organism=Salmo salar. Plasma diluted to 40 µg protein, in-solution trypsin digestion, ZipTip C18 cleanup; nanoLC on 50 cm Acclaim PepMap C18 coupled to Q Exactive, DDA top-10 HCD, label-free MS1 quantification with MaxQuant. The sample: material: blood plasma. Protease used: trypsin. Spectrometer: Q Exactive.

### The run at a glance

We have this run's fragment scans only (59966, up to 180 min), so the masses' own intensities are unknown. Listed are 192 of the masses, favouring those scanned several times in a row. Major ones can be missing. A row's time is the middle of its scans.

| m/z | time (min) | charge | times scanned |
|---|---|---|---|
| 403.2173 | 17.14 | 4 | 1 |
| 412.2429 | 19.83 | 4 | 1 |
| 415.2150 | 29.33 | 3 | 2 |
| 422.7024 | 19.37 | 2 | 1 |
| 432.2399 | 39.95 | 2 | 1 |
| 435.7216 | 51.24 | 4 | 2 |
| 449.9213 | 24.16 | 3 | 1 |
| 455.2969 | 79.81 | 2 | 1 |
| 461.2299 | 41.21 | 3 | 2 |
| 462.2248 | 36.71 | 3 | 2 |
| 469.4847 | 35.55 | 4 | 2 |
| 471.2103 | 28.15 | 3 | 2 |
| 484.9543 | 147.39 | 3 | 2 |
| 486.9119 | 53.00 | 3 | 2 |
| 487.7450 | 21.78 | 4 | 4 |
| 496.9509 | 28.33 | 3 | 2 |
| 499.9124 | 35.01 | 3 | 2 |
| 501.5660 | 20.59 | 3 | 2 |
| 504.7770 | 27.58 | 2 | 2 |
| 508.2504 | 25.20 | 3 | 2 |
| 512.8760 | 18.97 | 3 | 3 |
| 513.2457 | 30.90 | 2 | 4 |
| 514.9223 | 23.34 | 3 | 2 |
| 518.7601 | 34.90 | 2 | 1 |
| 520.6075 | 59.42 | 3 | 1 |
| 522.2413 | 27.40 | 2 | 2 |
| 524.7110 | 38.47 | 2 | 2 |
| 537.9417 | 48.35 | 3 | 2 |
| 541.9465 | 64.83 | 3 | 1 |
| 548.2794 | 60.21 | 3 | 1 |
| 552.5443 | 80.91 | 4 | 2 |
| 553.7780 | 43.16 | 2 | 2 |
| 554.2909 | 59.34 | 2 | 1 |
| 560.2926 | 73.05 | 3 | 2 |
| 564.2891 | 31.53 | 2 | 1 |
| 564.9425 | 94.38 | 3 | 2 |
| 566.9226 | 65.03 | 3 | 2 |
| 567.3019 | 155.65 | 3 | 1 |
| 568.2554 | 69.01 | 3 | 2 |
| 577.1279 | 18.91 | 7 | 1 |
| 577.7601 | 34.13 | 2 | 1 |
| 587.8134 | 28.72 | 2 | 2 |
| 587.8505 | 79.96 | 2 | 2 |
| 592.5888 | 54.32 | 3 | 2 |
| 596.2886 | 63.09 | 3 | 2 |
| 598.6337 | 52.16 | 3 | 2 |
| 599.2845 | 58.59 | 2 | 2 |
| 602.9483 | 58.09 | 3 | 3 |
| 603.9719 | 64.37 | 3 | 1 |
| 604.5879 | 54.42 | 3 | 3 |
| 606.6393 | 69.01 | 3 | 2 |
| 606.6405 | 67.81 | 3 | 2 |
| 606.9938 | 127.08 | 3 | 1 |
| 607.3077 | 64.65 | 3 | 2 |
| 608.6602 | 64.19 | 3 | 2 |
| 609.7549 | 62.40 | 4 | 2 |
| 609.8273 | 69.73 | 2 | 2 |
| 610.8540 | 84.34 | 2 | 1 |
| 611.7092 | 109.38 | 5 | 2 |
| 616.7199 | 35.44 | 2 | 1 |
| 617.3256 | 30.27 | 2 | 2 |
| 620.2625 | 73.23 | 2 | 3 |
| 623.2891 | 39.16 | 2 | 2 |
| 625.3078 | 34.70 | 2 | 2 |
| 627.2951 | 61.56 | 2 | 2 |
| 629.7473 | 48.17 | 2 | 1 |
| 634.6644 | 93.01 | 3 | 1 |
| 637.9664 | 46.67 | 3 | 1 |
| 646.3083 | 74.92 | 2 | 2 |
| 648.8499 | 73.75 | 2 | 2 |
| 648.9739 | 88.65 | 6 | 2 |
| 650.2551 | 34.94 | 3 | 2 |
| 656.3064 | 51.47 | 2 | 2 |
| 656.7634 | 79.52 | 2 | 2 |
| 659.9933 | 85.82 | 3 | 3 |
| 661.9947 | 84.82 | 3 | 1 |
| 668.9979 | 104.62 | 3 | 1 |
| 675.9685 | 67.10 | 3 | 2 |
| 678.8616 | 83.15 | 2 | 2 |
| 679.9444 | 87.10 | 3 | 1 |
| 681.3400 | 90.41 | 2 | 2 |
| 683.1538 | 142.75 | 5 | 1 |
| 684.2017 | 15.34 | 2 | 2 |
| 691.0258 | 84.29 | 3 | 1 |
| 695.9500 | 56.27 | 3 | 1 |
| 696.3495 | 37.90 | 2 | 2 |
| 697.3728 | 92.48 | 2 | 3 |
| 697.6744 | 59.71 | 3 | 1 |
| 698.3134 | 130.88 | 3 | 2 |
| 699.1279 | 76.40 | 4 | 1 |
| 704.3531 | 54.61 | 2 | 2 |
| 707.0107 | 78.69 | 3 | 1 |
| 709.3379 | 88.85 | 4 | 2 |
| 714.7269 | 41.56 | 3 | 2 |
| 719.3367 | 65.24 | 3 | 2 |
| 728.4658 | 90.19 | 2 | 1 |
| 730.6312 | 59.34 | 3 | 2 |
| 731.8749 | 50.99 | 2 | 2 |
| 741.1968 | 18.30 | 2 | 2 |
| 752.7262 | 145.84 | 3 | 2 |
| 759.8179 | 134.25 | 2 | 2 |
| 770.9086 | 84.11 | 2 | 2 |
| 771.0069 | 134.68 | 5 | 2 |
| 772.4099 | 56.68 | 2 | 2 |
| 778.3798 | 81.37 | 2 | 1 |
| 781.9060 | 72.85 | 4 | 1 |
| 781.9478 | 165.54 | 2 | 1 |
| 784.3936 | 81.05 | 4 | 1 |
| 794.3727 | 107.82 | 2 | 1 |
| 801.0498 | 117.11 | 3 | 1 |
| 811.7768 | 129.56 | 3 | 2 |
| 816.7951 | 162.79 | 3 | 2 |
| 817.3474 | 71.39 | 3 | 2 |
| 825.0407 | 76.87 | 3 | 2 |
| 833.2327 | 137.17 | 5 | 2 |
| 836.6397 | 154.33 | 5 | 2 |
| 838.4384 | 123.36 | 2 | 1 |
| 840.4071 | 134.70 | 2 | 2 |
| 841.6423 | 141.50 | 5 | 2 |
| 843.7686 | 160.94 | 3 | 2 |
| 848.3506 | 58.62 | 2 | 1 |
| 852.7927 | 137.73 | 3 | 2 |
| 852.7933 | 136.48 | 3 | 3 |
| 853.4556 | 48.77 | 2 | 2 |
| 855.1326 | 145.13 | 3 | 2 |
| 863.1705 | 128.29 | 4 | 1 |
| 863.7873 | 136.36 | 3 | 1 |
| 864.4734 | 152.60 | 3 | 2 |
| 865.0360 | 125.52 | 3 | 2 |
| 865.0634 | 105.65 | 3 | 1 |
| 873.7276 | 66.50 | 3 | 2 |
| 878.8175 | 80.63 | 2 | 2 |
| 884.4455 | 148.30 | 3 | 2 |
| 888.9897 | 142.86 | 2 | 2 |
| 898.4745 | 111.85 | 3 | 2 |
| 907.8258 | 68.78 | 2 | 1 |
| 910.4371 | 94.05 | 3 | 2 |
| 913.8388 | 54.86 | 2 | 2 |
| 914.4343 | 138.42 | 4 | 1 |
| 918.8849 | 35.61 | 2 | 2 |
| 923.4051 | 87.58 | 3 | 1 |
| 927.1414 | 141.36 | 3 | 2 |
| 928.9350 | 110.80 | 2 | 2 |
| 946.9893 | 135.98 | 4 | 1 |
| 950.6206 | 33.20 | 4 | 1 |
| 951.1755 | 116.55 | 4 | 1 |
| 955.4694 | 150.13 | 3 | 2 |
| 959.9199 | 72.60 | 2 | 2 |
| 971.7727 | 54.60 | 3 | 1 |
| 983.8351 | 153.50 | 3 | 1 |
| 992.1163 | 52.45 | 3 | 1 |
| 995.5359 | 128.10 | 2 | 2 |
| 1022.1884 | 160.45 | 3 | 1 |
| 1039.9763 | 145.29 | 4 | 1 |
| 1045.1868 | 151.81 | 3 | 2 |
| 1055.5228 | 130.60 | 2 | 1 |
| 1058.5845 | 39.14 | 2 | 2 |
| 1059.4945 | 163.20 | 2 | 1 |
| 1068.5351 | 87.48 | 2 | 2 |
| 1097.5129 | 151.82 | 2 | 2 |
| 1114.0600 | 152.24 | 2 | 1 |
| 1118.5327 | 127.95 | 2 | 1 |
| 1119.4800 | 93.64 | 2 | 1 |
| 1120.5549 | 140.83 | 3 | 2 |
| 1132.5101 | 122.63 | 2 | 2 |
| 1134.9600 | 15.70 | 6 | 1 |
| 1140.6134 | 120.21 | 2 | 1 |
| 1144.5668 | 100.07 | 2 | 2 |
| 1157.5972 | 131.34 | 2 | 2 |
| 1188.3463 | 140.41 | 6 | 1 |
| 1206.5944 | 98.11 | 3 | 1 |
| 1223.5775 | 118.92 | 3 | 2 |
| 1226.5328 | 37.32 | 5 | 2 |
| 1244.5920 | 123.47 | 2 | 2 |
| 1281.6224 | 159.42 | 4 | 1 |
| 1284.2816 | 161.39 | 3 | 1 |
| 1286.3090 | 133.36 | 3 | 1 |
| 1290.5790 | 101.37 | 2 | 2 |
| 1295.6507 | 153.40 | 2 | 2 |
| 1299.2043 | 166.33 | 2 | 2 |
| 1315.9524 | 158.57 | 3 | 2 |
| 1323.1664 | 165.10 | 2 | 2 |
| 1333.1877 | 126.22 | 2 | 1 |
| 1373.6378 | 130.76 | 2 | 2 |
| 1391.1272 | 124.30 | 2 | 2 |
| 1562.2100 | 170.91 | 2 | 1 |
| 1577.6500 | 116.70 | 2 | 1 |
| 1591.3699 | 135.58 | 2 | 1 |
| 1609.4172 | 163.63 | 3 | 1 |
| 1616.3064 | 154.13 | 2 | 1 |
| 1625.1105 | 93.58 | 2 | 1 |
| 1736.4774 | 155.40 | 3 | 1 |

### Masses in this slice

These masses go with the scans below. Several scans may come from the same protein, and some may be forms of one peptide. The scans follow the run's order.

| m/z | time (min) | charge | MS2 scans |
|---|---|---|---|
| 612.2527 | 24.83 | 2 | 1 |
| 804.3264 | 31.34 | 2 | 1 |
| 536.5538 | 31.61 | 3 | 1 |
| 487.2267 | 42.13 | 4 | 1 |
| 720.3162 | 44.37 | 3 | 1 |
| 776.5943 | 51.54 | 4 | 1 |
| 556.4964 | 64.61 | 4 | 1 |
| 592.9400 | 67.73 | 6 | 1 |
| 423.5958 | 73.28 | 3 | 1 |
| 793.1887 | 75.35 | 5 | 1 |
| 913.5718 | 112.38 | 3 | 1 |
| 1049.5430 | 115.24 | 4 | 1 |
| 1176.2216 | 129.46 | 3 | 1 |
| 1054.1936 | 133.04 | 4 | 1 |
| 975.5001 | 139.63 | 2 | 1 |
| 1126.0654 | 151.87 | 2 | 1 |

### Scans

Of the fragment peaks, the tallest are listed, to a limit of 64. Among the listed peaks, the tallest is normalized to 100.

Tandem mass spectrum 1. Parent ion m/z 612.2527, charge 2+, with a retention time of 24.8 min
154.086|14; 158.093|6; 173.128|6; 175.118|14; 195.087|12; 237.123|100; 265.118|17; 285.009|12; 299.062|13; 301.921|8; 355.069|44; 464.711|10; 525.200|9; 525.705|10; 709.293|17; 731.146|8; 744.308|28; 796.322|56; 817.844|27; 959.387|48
Assignments: 175.118 = y1, 709.293 = y6, 796.322 = y7, 959.387 = y8, 265.118 = b2, 158.093 = y1-NH3, 237.123 = a2
Match: TYYSC(+57.02)TSEGR 0.90

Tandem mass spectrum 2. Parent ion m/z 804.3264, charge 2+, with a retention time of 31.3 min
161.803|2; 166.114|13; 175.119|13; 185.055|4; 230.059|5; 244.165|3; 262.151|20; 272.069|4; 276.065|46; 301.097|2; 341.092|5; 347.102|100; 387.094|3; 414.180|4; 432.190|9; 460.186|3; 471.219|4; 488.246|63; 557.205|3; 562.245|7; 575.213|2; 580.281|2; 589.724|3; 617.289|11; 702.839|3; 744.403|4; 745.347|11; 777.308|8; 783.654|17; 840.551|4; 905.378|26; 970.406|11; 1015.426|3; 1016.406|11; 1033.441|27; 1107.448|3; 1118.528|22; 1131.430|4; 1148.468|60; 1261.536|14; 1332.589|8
Assignments: 175.119 = y1, 262.151 = y2, 488.246 = y4, 617.289 = y5, 745.347 = y6, 905.378 = y7, 1033.441 = y8, 1148.468 = y9, 1332.589 = y11, 276.065 = b2, 347.102 = b3, 460.186 = b4, 575.213 = b5, 471.219 = y4-NH3, 1015.426 = y8-H2O, 1016.406 = y8-NH3, 1131.430 = y9-NH3, 557.205 = b5-H2O, 432.190 = a4
Match: C(+57.02)DAIDQC(+57.02)QEPESR 0.99

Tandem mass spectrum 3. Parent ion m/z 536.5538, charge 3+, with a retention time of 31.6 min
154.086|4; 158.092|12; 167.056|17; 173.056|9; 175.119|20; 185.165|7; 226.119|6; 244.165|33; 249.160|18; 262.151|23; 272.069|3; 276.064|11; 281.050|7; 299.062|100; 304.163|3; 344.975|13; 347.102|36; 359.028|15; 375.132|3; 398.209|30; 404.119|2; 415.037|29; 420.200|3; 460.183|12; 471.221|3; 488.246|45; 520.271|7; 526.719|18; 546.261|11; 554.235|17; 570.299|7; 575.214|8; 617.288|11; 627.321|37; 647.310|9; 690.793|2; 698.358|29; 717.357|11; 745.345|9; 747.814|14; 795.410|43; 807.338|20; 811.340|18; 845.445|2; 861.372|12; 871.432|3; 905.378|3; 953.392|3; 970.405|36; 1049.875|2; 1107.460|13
The same neutral mass as scan 2, in a different charge state and at about the same time. Recurring here: that scan's b4, b5, y1, y2, y4, y5, y6 and y7.
Assignments: 175.119 = y1, 262.151 = y2, 488.246 = y4, 617.288 = y5, 745.345 = y6, 905.378 = y7, 276.064 = b2, 347.102 = b3, 460.183 = b4, 575.214 = b5, 158.092 = y1-NH3, 471.221 = y4-NH3
Match: C(+57.02)DAIDQC(+57.02)QEPESR 0.99

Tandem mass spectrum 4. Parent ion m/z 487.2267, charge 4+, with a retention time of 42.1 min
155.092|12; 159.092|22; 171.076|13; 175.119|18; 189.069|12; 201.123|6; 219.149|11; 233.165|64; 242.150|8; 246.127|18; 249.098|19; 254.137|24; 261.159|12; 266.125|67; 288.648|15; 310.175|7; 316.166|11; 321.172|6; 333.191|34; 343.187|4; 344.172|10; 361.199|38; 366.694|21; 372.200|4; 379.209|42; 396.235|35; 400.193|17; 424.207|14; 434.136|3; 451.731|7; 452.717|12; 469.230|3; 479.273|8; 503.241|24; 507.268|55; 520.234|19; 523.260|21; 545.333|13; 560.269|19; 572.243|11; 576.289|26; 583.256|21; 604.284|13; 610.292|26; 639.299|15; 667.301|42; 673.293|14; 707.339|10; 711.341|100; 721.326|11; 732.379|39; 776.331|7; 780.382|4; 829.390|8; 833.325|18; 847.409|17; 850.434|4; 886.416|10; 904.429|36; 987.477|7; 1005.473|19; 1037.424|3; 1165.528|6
Assignments: 333.191 = y2, 732.379 = y6, 366.694 = y6^2, 847.409 = y7, 424.207 = y7^2, 904.429 = y8, 452.717 = y8^2, 1005.473 = y9, 503.241 = y9^2, 583.256 = y10^2, 266.125 = b2, 379.209 = b3, 507.268 = b4, 254.137 = b4^2, 667.301 = b5, 780.382 = b6, 316.166 = y2-NH3, 829.390 = y7-H2O, 886.416 = y8-H2O, 249.098 = b2-NH3, 361.199 = b3-H2O, 479.273 = a4, 639.299 = a5, 242.150 = int(QL), 400.193 = int(GRGE), 434.136 = int(C(+57.02)TGN(+0.98)), 159.092 = W immonium
Match: HQLQC(+57.02)LC(+57.02)TGN(+0.98)GRGEWK picked at isotope +1 0.85 / other 0.15

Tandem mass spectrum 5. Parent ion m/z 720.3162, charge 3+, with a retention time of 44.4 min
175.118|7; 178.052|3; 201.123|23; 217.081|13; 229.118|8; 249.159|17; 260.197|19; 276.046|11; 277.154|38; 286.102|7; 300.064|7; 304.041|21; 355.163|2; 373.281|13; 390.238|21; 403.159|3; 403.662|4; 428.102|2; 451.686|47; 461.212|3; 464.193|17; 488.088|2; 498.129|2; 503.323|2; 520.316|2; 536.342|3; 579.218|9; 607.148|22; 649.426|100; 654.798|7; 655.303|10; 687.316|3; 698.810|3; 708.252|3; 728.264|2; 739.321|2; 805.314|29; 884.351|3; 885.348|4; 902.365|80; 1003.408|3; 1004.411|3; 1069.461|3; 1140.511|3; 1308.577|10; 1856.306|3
Assignments: 175.118 = y1
Match: HSSSSPSSSSSHSSTHRSSSR 0.20 / SEETADTAPNNEPGDQHSEK picked at isotope +3 0.10 / other 0.70
Another sequence also explains some of the peaks.

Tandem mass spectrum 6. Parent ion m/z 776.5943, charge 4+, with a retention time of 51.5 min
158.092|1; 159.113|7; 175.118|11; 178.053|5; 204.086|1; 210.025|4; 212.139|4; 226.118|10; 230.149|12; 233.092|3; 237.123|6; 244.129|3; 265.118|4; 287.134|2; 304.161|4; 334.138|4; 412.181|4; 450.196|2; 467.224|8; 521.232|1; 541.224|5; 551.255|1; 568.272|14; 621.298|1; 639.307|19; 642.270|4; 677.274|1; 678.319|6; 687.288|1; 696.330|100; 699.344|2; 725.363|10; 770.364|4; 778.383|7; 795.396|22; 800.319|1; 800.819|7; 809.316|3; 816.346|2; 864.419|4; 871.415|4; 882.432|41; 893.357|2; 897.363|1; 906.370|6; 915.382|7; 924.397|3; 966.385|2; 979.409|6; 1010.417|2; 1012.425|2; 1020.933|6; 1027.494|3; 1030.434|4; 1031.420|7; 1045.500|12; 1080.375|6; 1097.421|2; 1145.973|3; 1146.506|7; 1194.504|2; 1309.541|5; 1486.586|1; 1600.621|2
Assignments: 175.118 = y1, 304.161 = y2, 467.224 = y3, 568.272 = y4, 639.307 = y5, 696.330 = y6, 795.396 = y7, 882.432 = y8, 1045.500 = y9, 230.149 = b2, 770.364 = b7, 871.415 = b8, 1194.504 = b10, 1309.541 = b11, 915.382 = b15^2, 979.409 = b16^2, 158.092 = y1-NH3, 287.134 = y2-NH3, 450.196 = y3-NH3, 621.298 = y5-H2O, 678.319 = y6-H2O, 864.419 = y8-H2O, 1027.494 = y9-H2O, 212.139 = b2-H2O, 906.370 = b15-H2O^2, 1020.933 = b17-H2O^2, 1145.973 = b19-H2O^2, 226.118 = int(PQ), 237.123 = int(TY-CO), 244.129 = int(DK), 265.118 = int(TY), 412.181 = int(PQGE), 521.232 = int(DKYN), 541.224 = int(PQGEE), 642.270 = int(PQGEET)
Match: TKPQGEETC(+57.02)YDKYNDQTYSVGATYER 0.99

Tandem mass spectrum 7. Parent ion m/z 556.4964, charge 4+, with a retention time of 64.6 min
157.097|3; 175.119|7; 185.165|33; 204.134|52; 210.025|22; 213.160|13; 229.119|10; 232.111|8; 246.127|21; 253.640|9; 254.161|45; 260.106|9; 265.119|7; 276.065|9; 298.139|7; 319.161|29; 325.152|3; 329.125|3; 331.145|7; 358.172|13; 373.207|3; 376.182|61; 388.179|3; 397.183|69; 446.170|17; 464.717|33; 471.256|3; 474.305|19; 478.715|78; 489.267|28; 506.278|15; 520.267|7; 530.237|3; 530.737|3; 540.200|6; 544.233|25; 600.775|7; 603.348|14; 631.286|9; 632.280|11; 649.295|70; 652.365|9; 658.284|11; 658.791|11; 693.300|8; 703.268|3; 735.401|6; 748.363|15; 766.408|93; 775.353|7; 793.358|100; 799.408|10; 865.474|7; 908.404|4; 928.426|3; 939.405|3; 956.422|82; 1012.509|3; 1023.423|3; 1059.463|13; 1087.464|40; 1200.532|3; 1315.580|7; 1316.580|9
Assignments: 204.134 = y2, 319.161 = y3, 376.182 = y4, 489.267 = y5, 649.295 = y6, 325.152 = y6^2, 748.363 = y7, 908.404 = y8, 1023.423 = y9, 254.161 = b2, 520.267 = b4, 793.358 = b7, 397.183 = b7^2, 956.422 = b8, 478.715 = b8^2, 1087.464 = b9, 544.233 = b9^2, 600.775 = b10^2, 1315.580 = b11, 658.284 = b11^2, 358.172 = y4-H2O, 373.207 = b3-H2O, 775.353 = b7-H2O, 388.179 = b7-H2O^2, 928.426 = a8, 1059.463 = a9, 229.119 = int(LD), 232.111 = int(C(+57.02)V-CO), 260.106 = int(C(+57.02)V), 276.065 = int(DC(+57.02)), 331.145 = int(C(+57.02)LG), 446.170 = int(C(+57.02)LGN(+0.98)), 658.791 = b11^2 M+1, 1316.580 = b11 M+1
Match: RPHETGDYMLDC(+57.02)VC(+57.02)LGN(+0.98)GK 0.99

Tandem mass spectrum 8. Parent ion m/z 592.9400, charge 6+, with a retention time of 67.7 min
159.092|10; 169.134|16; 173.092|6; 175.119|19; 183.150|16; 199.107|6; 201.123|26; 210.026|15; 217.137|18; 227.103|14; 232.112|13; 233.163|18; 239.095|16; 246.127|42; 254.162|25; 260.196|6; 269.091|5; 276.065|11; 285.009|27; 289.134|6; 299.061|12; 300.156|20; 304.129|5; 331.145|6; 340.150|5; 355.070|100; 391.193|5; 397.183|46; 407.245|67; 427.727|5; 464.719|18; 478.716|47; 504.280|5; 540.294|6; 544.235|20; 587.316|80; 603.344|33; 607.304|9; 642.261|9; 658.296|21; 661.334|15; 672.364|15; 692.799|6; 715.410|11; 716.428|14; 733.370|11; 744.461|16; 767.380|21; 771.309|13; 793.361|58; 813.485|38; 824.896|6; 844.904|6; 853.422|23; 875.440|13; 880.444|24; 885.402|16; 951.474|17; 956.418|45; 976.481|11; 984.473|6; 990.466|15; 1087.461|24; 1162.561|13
Assignments: 175.119 = y1, 391.193 = y3, 587.316 = y5, 715.410 = y6, 875.440 = y7, 976.481 = y8, 1162.561 = y9, 767.380 = y13^2, 254.162 = b2, 793.361 = b7, 397.183 = b7^2, 956.418 = b8, 478.716 = b8^2, 1087.461 = b9, 544.235 = b9^2, 658.296 = b11^2, 331.145 = int(C(+57.02)LG), 159.092 = W immonium
Match: RPHETGDYMLDC(+57.02)VC(+57.02)LGNGKGEWTC(+57.02)KPVSER picked at isotope +1 0.55 / RPHETGDYMLDC(+57.02)VC(+57.02)LGN(+0.98)GKGEWTC(+57.02)KPVSER 0.35
A deamidated peptide is hard to tell from a heavier isotope of the unmodified one.

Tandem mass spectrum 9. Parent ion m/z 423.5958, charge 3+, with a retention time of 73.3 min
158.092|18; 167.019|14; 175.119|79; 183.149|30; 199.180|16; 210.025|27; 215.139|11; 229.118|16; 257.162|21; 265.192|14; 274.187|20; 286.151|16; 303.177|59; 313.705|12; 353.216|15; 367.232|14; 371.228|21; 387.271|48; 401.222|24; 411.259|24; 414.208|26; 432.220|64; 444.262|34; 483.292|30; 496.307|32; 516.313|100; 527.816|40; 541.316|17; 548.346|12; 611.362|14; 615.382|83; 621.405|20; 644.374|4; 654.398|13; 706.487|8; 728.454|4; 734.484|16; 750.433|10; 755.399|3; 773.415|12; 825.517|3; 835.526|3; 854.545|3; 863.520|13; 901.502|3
Assignments: 175.119 = y1, 274.187 = y2, 387.271 = y3, 516.313 = y4, 615.382 = y5, 825.517 = y7, 444.262 = b4, 541.316 = b5, 654.398 = b6, 158.092 = y1-NH3, 257.162 = y2-NH3, 229.118 = int(VE)
Match: AKLMPIVELVR 0.75 / other 0.25

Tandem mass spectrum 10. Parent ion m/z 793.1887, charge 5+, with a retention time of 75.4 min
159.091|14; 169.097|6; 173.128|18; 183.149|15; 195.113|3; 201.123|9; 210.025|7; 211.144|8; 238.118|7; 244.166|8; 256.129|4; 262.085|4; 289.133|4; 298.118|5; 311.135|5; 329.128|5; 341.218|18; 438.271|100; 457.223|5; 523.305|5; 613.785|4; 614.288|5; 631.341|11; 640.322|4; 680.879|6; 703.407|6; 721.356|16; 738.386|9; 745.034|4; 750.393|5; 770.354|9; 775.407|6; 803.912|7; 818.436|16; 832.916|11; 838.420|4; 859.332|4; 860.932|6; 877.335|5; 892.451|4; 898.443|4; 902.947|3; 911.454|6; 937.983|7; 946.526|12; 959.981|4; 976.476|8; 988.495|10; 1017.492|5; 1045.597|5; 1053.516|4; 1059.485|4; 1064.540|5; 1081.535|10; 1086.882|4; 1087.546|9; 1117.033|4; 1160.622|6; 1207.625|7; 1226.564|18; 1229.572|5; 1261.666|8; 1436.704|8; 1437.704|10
Assignments: 703.407 = y6, 818.436 = y7, 946.526 = y8, 1045.597 = y9, 523.305 = y9^2, 1160.622 = y10, 1261.666 = y11, 631.341 = y11^2, 680.879 = y12^2, 738.386 = y13^2, 803.912 = y14^2, 860.932 = y15^2, 911.454 = y16^2, 959.981 = y17^2, 640.322 = y17^3, 988.495 = y18^2, 1086.882 = y29^3, 902.947 = y16-NH3^2, 238.118 = int(SPA-H2O), 256.129 = int(SPA)
Match: GDSPASSTPIYISHKTDVEGPTNMDVTDVKDNTITVR picked at isotope +1 0.90

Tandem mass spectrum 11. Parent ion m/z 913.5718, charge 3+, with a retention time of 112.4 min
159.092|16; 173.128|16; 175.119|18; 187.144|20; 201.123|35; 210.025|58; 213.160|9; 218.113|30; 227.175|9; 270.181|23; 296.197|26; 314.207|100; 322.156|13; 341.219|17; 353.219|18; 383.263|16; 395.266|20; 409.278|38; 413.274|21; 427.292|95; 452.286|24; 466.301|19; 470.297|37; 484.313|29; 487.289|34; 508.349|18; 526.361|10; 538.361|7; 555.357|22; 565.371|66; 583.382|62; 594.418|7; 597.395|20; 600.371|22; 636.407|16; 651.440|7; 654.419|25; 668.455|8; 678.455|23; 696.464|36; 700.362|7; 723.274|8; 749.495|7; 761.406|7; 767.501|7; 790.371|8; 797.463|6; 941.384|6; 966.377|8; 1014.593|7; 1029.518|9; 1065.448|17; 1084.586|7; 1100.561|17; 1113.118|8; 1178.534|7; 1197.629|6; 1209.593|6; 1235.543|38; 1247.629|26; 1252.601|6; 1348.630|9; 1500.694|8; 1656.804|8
Assignments: 175.119 = y1, 227.175 = b2, 314.207 = b3, 427.292 = b4, 296.197 = b3-H2O, 409.278 = b4-H2O
Match: ILSITVALLIAHSSAIIRIPLHKTR picked at isotope +2 0.40 / other 0.60

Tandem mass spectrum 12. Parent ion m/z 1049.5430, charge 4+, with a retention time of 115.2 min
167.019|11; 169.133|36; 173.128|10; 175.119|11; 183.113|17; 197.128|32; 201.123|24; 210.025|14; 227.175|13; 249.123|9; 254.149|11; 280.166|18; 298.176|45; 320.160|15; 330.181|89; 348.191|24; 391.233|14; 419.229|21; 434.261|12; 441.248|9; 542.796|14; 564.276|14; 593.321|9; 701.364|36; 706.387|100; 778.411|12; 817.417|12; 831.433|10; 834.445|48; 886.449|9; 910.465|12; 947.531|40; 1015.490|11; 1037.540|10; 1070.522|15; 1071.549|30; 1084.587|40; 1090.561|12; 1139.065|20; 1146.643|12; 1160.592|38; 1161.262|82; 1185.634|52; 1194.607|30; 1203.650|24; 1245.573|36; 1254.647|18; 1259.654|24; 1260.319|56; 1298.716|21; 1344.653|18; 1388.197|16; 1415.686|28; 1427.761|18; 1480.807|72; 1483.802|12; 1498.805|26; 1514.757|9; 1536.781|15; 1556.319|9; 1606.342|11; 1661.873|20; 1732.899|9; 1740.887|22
Assignments: 175.119 = y1, 706.387 = y6, 834.445 = y7, 947.531 = y8, 1084.587 = y9, 542.796 = y9^2, 1185.634 = y10, 593.321 = y10^2, 1298.716 = y11, 1427.761 = y12, 1498.805 = y13, 1661.873 = y14, 831.433 = y14^2, 1732.899 = y15, 1139.065 = y20^2, 1259.654 = y22^2, 1160.592 = y31^3, 201.123 = b2, 348.191 = b3, 419.229 = b4, 817.417 = y7-NH3, 183.113 = b2-H2O, 330.181 = b3-H2O, 173.128 = a2, 391.233 = a4, 169.133 = int(PV-CO), 197.128 = int(PV), 249.123 = int(TF), 280.166 = int(PVT-H2O), 298.176 = int(PVT), 320.160 = int(TFA)
Match: VTFAPVTPGDTPQRPLQLPMTTNAYAEITHLQPGTLYR 0.90

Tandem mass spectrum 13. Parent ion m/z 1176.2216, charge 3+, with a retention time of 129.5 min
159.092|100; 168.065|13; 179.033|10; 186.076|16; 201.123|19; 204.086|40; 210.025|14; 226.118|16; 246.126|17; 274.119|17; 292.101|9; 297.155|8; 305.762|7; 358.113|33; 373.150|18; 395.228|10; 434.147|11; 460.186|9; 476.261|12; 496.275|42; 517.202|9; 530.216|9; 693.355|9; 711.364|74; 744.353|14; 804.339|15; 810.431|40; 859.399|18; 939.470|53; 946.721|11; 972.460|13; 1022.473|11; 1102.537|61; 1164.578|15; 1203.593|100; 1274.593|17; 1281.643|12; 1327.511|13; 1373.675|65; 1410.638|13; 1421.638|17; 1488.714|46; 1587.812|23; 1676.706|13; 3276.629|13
Assignments: 395.228 = y3, 496.275 = y4, 711.364 = y6, 810.431 = y7, 939.470 = y8, 1102.537 = y9, 1203.593 = y10, 1373.675 = y12, 1488.714 = y13, 373.150 = b3, 460.186 = b4, 804.339 = b7, 693.355 = y6-H2O, 1164.578 = y20-NH3^2, 274.119 = int(WS), 434.147 = int(WSC(+57.02)), 517.202 = int(DQC(+57.02)I), 159.092 = W immonium
Match: GEWSC(+57.02)IAYSQLKDQC(+57.02)IVDGLTYEVSQTFTK 0.90

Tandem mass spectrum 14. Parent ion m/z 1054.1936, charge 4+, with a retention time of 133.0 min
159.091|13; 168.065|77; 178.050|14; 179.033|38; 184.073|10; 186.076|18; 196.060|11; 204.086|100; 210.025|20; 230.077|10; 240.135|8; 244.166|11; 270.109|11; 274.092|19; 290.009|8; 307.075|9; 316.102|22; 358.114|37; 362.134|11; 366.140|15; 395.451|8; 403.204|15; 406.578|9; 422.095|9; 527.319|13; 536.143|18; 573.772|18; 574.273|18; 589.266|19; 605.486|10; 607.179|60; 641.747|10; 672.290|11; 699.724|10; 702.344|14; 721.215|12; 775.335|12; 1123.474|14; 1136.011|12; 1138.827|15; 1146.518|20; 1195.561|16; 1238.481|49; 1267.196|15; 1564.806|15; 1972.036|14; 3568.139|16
Assignments: 403.204 = y4, 589.266 = y6, 702.344 = y7, 1123.474 = y10, 1238.481 = y11, 307.075 = b2, 422.095 = b3, 536.143 = b4, 607.179 = b5, 721.215 = b7, 159.091 = W immonium
Match: C(+39.99)YDNAGGASYVVGQTWEKPYQGWMMIDC(+57.02)TC(+57.02)LGEGNGR 0.40 / other 0.60

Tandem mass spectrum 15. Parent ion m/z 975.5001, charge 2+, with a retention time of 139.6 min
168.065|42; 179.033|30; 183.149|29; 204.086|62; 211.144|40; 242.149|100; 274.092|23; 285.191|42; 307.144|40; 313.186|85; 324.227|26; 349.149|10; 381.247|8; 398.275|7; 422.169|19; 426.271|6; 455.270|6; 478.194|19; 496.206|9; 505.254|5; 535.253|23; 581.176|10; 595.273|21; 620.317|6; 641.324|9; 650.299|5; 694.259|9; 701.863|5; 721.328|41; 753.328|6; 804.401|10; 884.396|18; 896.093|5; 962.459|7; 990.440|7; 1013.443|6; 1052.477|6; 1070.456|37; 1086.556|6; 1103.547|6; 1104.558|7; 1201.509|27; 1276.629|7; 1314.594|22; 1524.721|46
Assignments: 307.144 = y2, 422.169 = y3, 535.253 = y4, 721.328 = y5, 884.396 = y6, 1013.443 = y7, 1070.456 = y8, 1201.509 = y9, 1314.594 = y10, 1524.721 = y12, 242.149 = b3, 313.186 = b4, 426.271 = b5, 285.191 = a4, 398.275 = a5, 183.149 = int(LP-CO), 211.144 = int(LP), 324.227 = int(LPL), 455.270 = int(PLLM)
Match: AIGALPLLMGEYWIDC(+57.02)K 0.99

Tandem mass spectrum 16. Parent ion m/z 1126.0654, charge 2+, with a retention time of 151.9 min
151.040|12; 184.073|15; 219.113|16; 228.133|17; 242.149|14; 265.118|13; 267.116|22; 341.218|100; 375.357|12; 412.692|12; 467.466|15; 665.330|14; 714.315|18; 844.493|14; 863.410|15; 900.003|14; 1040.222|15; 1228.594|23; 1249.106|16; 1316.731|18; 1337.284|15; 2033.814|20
Assignments: no ion series assigned
Match: unknown

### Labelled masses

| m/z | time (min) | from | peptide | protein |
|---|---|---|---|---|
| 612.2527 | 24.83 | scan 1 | TYYSC(+57.02)TSEGR | Fibronectin (A0ABM3D8R4) |
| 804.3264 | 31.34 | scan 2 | C(+57.02)DAIDQC(+57.02)QEPESR | Fibronectin (A0ABM3D8R4) |
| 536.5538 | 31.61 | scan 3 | C(+57.02)DAIDQC(+57.02)QEPESR | Fibronectin (A0ABM3D8R4) |
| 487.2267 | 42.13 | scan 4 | HQLQC(+57.02)LC(+57.02)TGN(+0.98)GRGEWK picked at isotope +1 | Fibronectin (A0ABM3D8R4) |
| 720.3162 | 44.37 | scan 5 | HSSSSPSSSSSHSSTHRSSSR (only a guess) | - |
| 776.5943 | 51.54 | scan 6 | TKPQGEETC(+57.02)YDKYNDQTYSVGATYER | Fibronectin (A0ABM3D8R4) |
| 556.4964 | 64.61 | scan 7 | RPHETGDYMLDC(+57.02)VC(+57.02)LGN(+0.98)GK | Fibronectin (A0ABM3D8R4) |
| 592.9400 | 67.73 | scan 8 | RPHETGDYMLDC(+57.02)VC(+57.02)LGNGKGEWTC(+57.02)KPVSER picked at isotope +1 (uncertain) | Fibronectin (A0ABM3D8R4) |
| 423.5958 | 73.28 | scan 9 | AKLMPIVELVR (uncertain) | - |
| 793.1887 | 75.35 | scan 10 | GDSPASSTPIYISHKTDVEGPTNMDVTDVKDNTITVR picked at isotope +1 | a variant or close relative of Fibronectin (A0ABM3D8R4) |
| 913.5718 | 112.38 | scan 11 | ILSITVALLIAHSSAIIRIPLHKTR picked at isotope +2 (only a guess) | Cathepsin D (A0A1S3R6X4), if the peptide is right |
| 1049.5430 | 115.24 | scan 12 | VTFAPVTPGDTPQRPLQLPMTTNAYAEITHLQPGTLYR | a variant or close relative of Fibronectin (A0ABM3D8R4) |
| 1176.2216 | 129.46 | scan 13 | GEWSC(+57.02)IAYSQLKDQC(+57.02)IVDGLTYEVSQTFTK | Fibronectin (A0ABM3D8R4) |
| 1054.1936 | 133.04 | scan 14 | C(+39.99)YDNAGGASYVVGQTWEKPYQGWMMIDC(+57.02)TC(+57.02)LGEGNGR (only a guess) | Fibronectin (A0ABM3D8R4), if the peptide is right |
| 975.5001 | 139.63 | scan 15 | AIGALPLLMGEYWIDC(+57.02)K | Cathepsin D (A0A1S3R6X4) |
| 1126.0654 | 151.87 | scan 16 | unlabelled | - |

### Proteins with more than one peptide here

- Scans 1, 2, 3, 4, 6, 7, 8, 10, 12 and 13: 9 peptides of Fibronectin (LOC100380696, A0ABM3D8R4) or of its close relatives. Scan 14 may belong here too.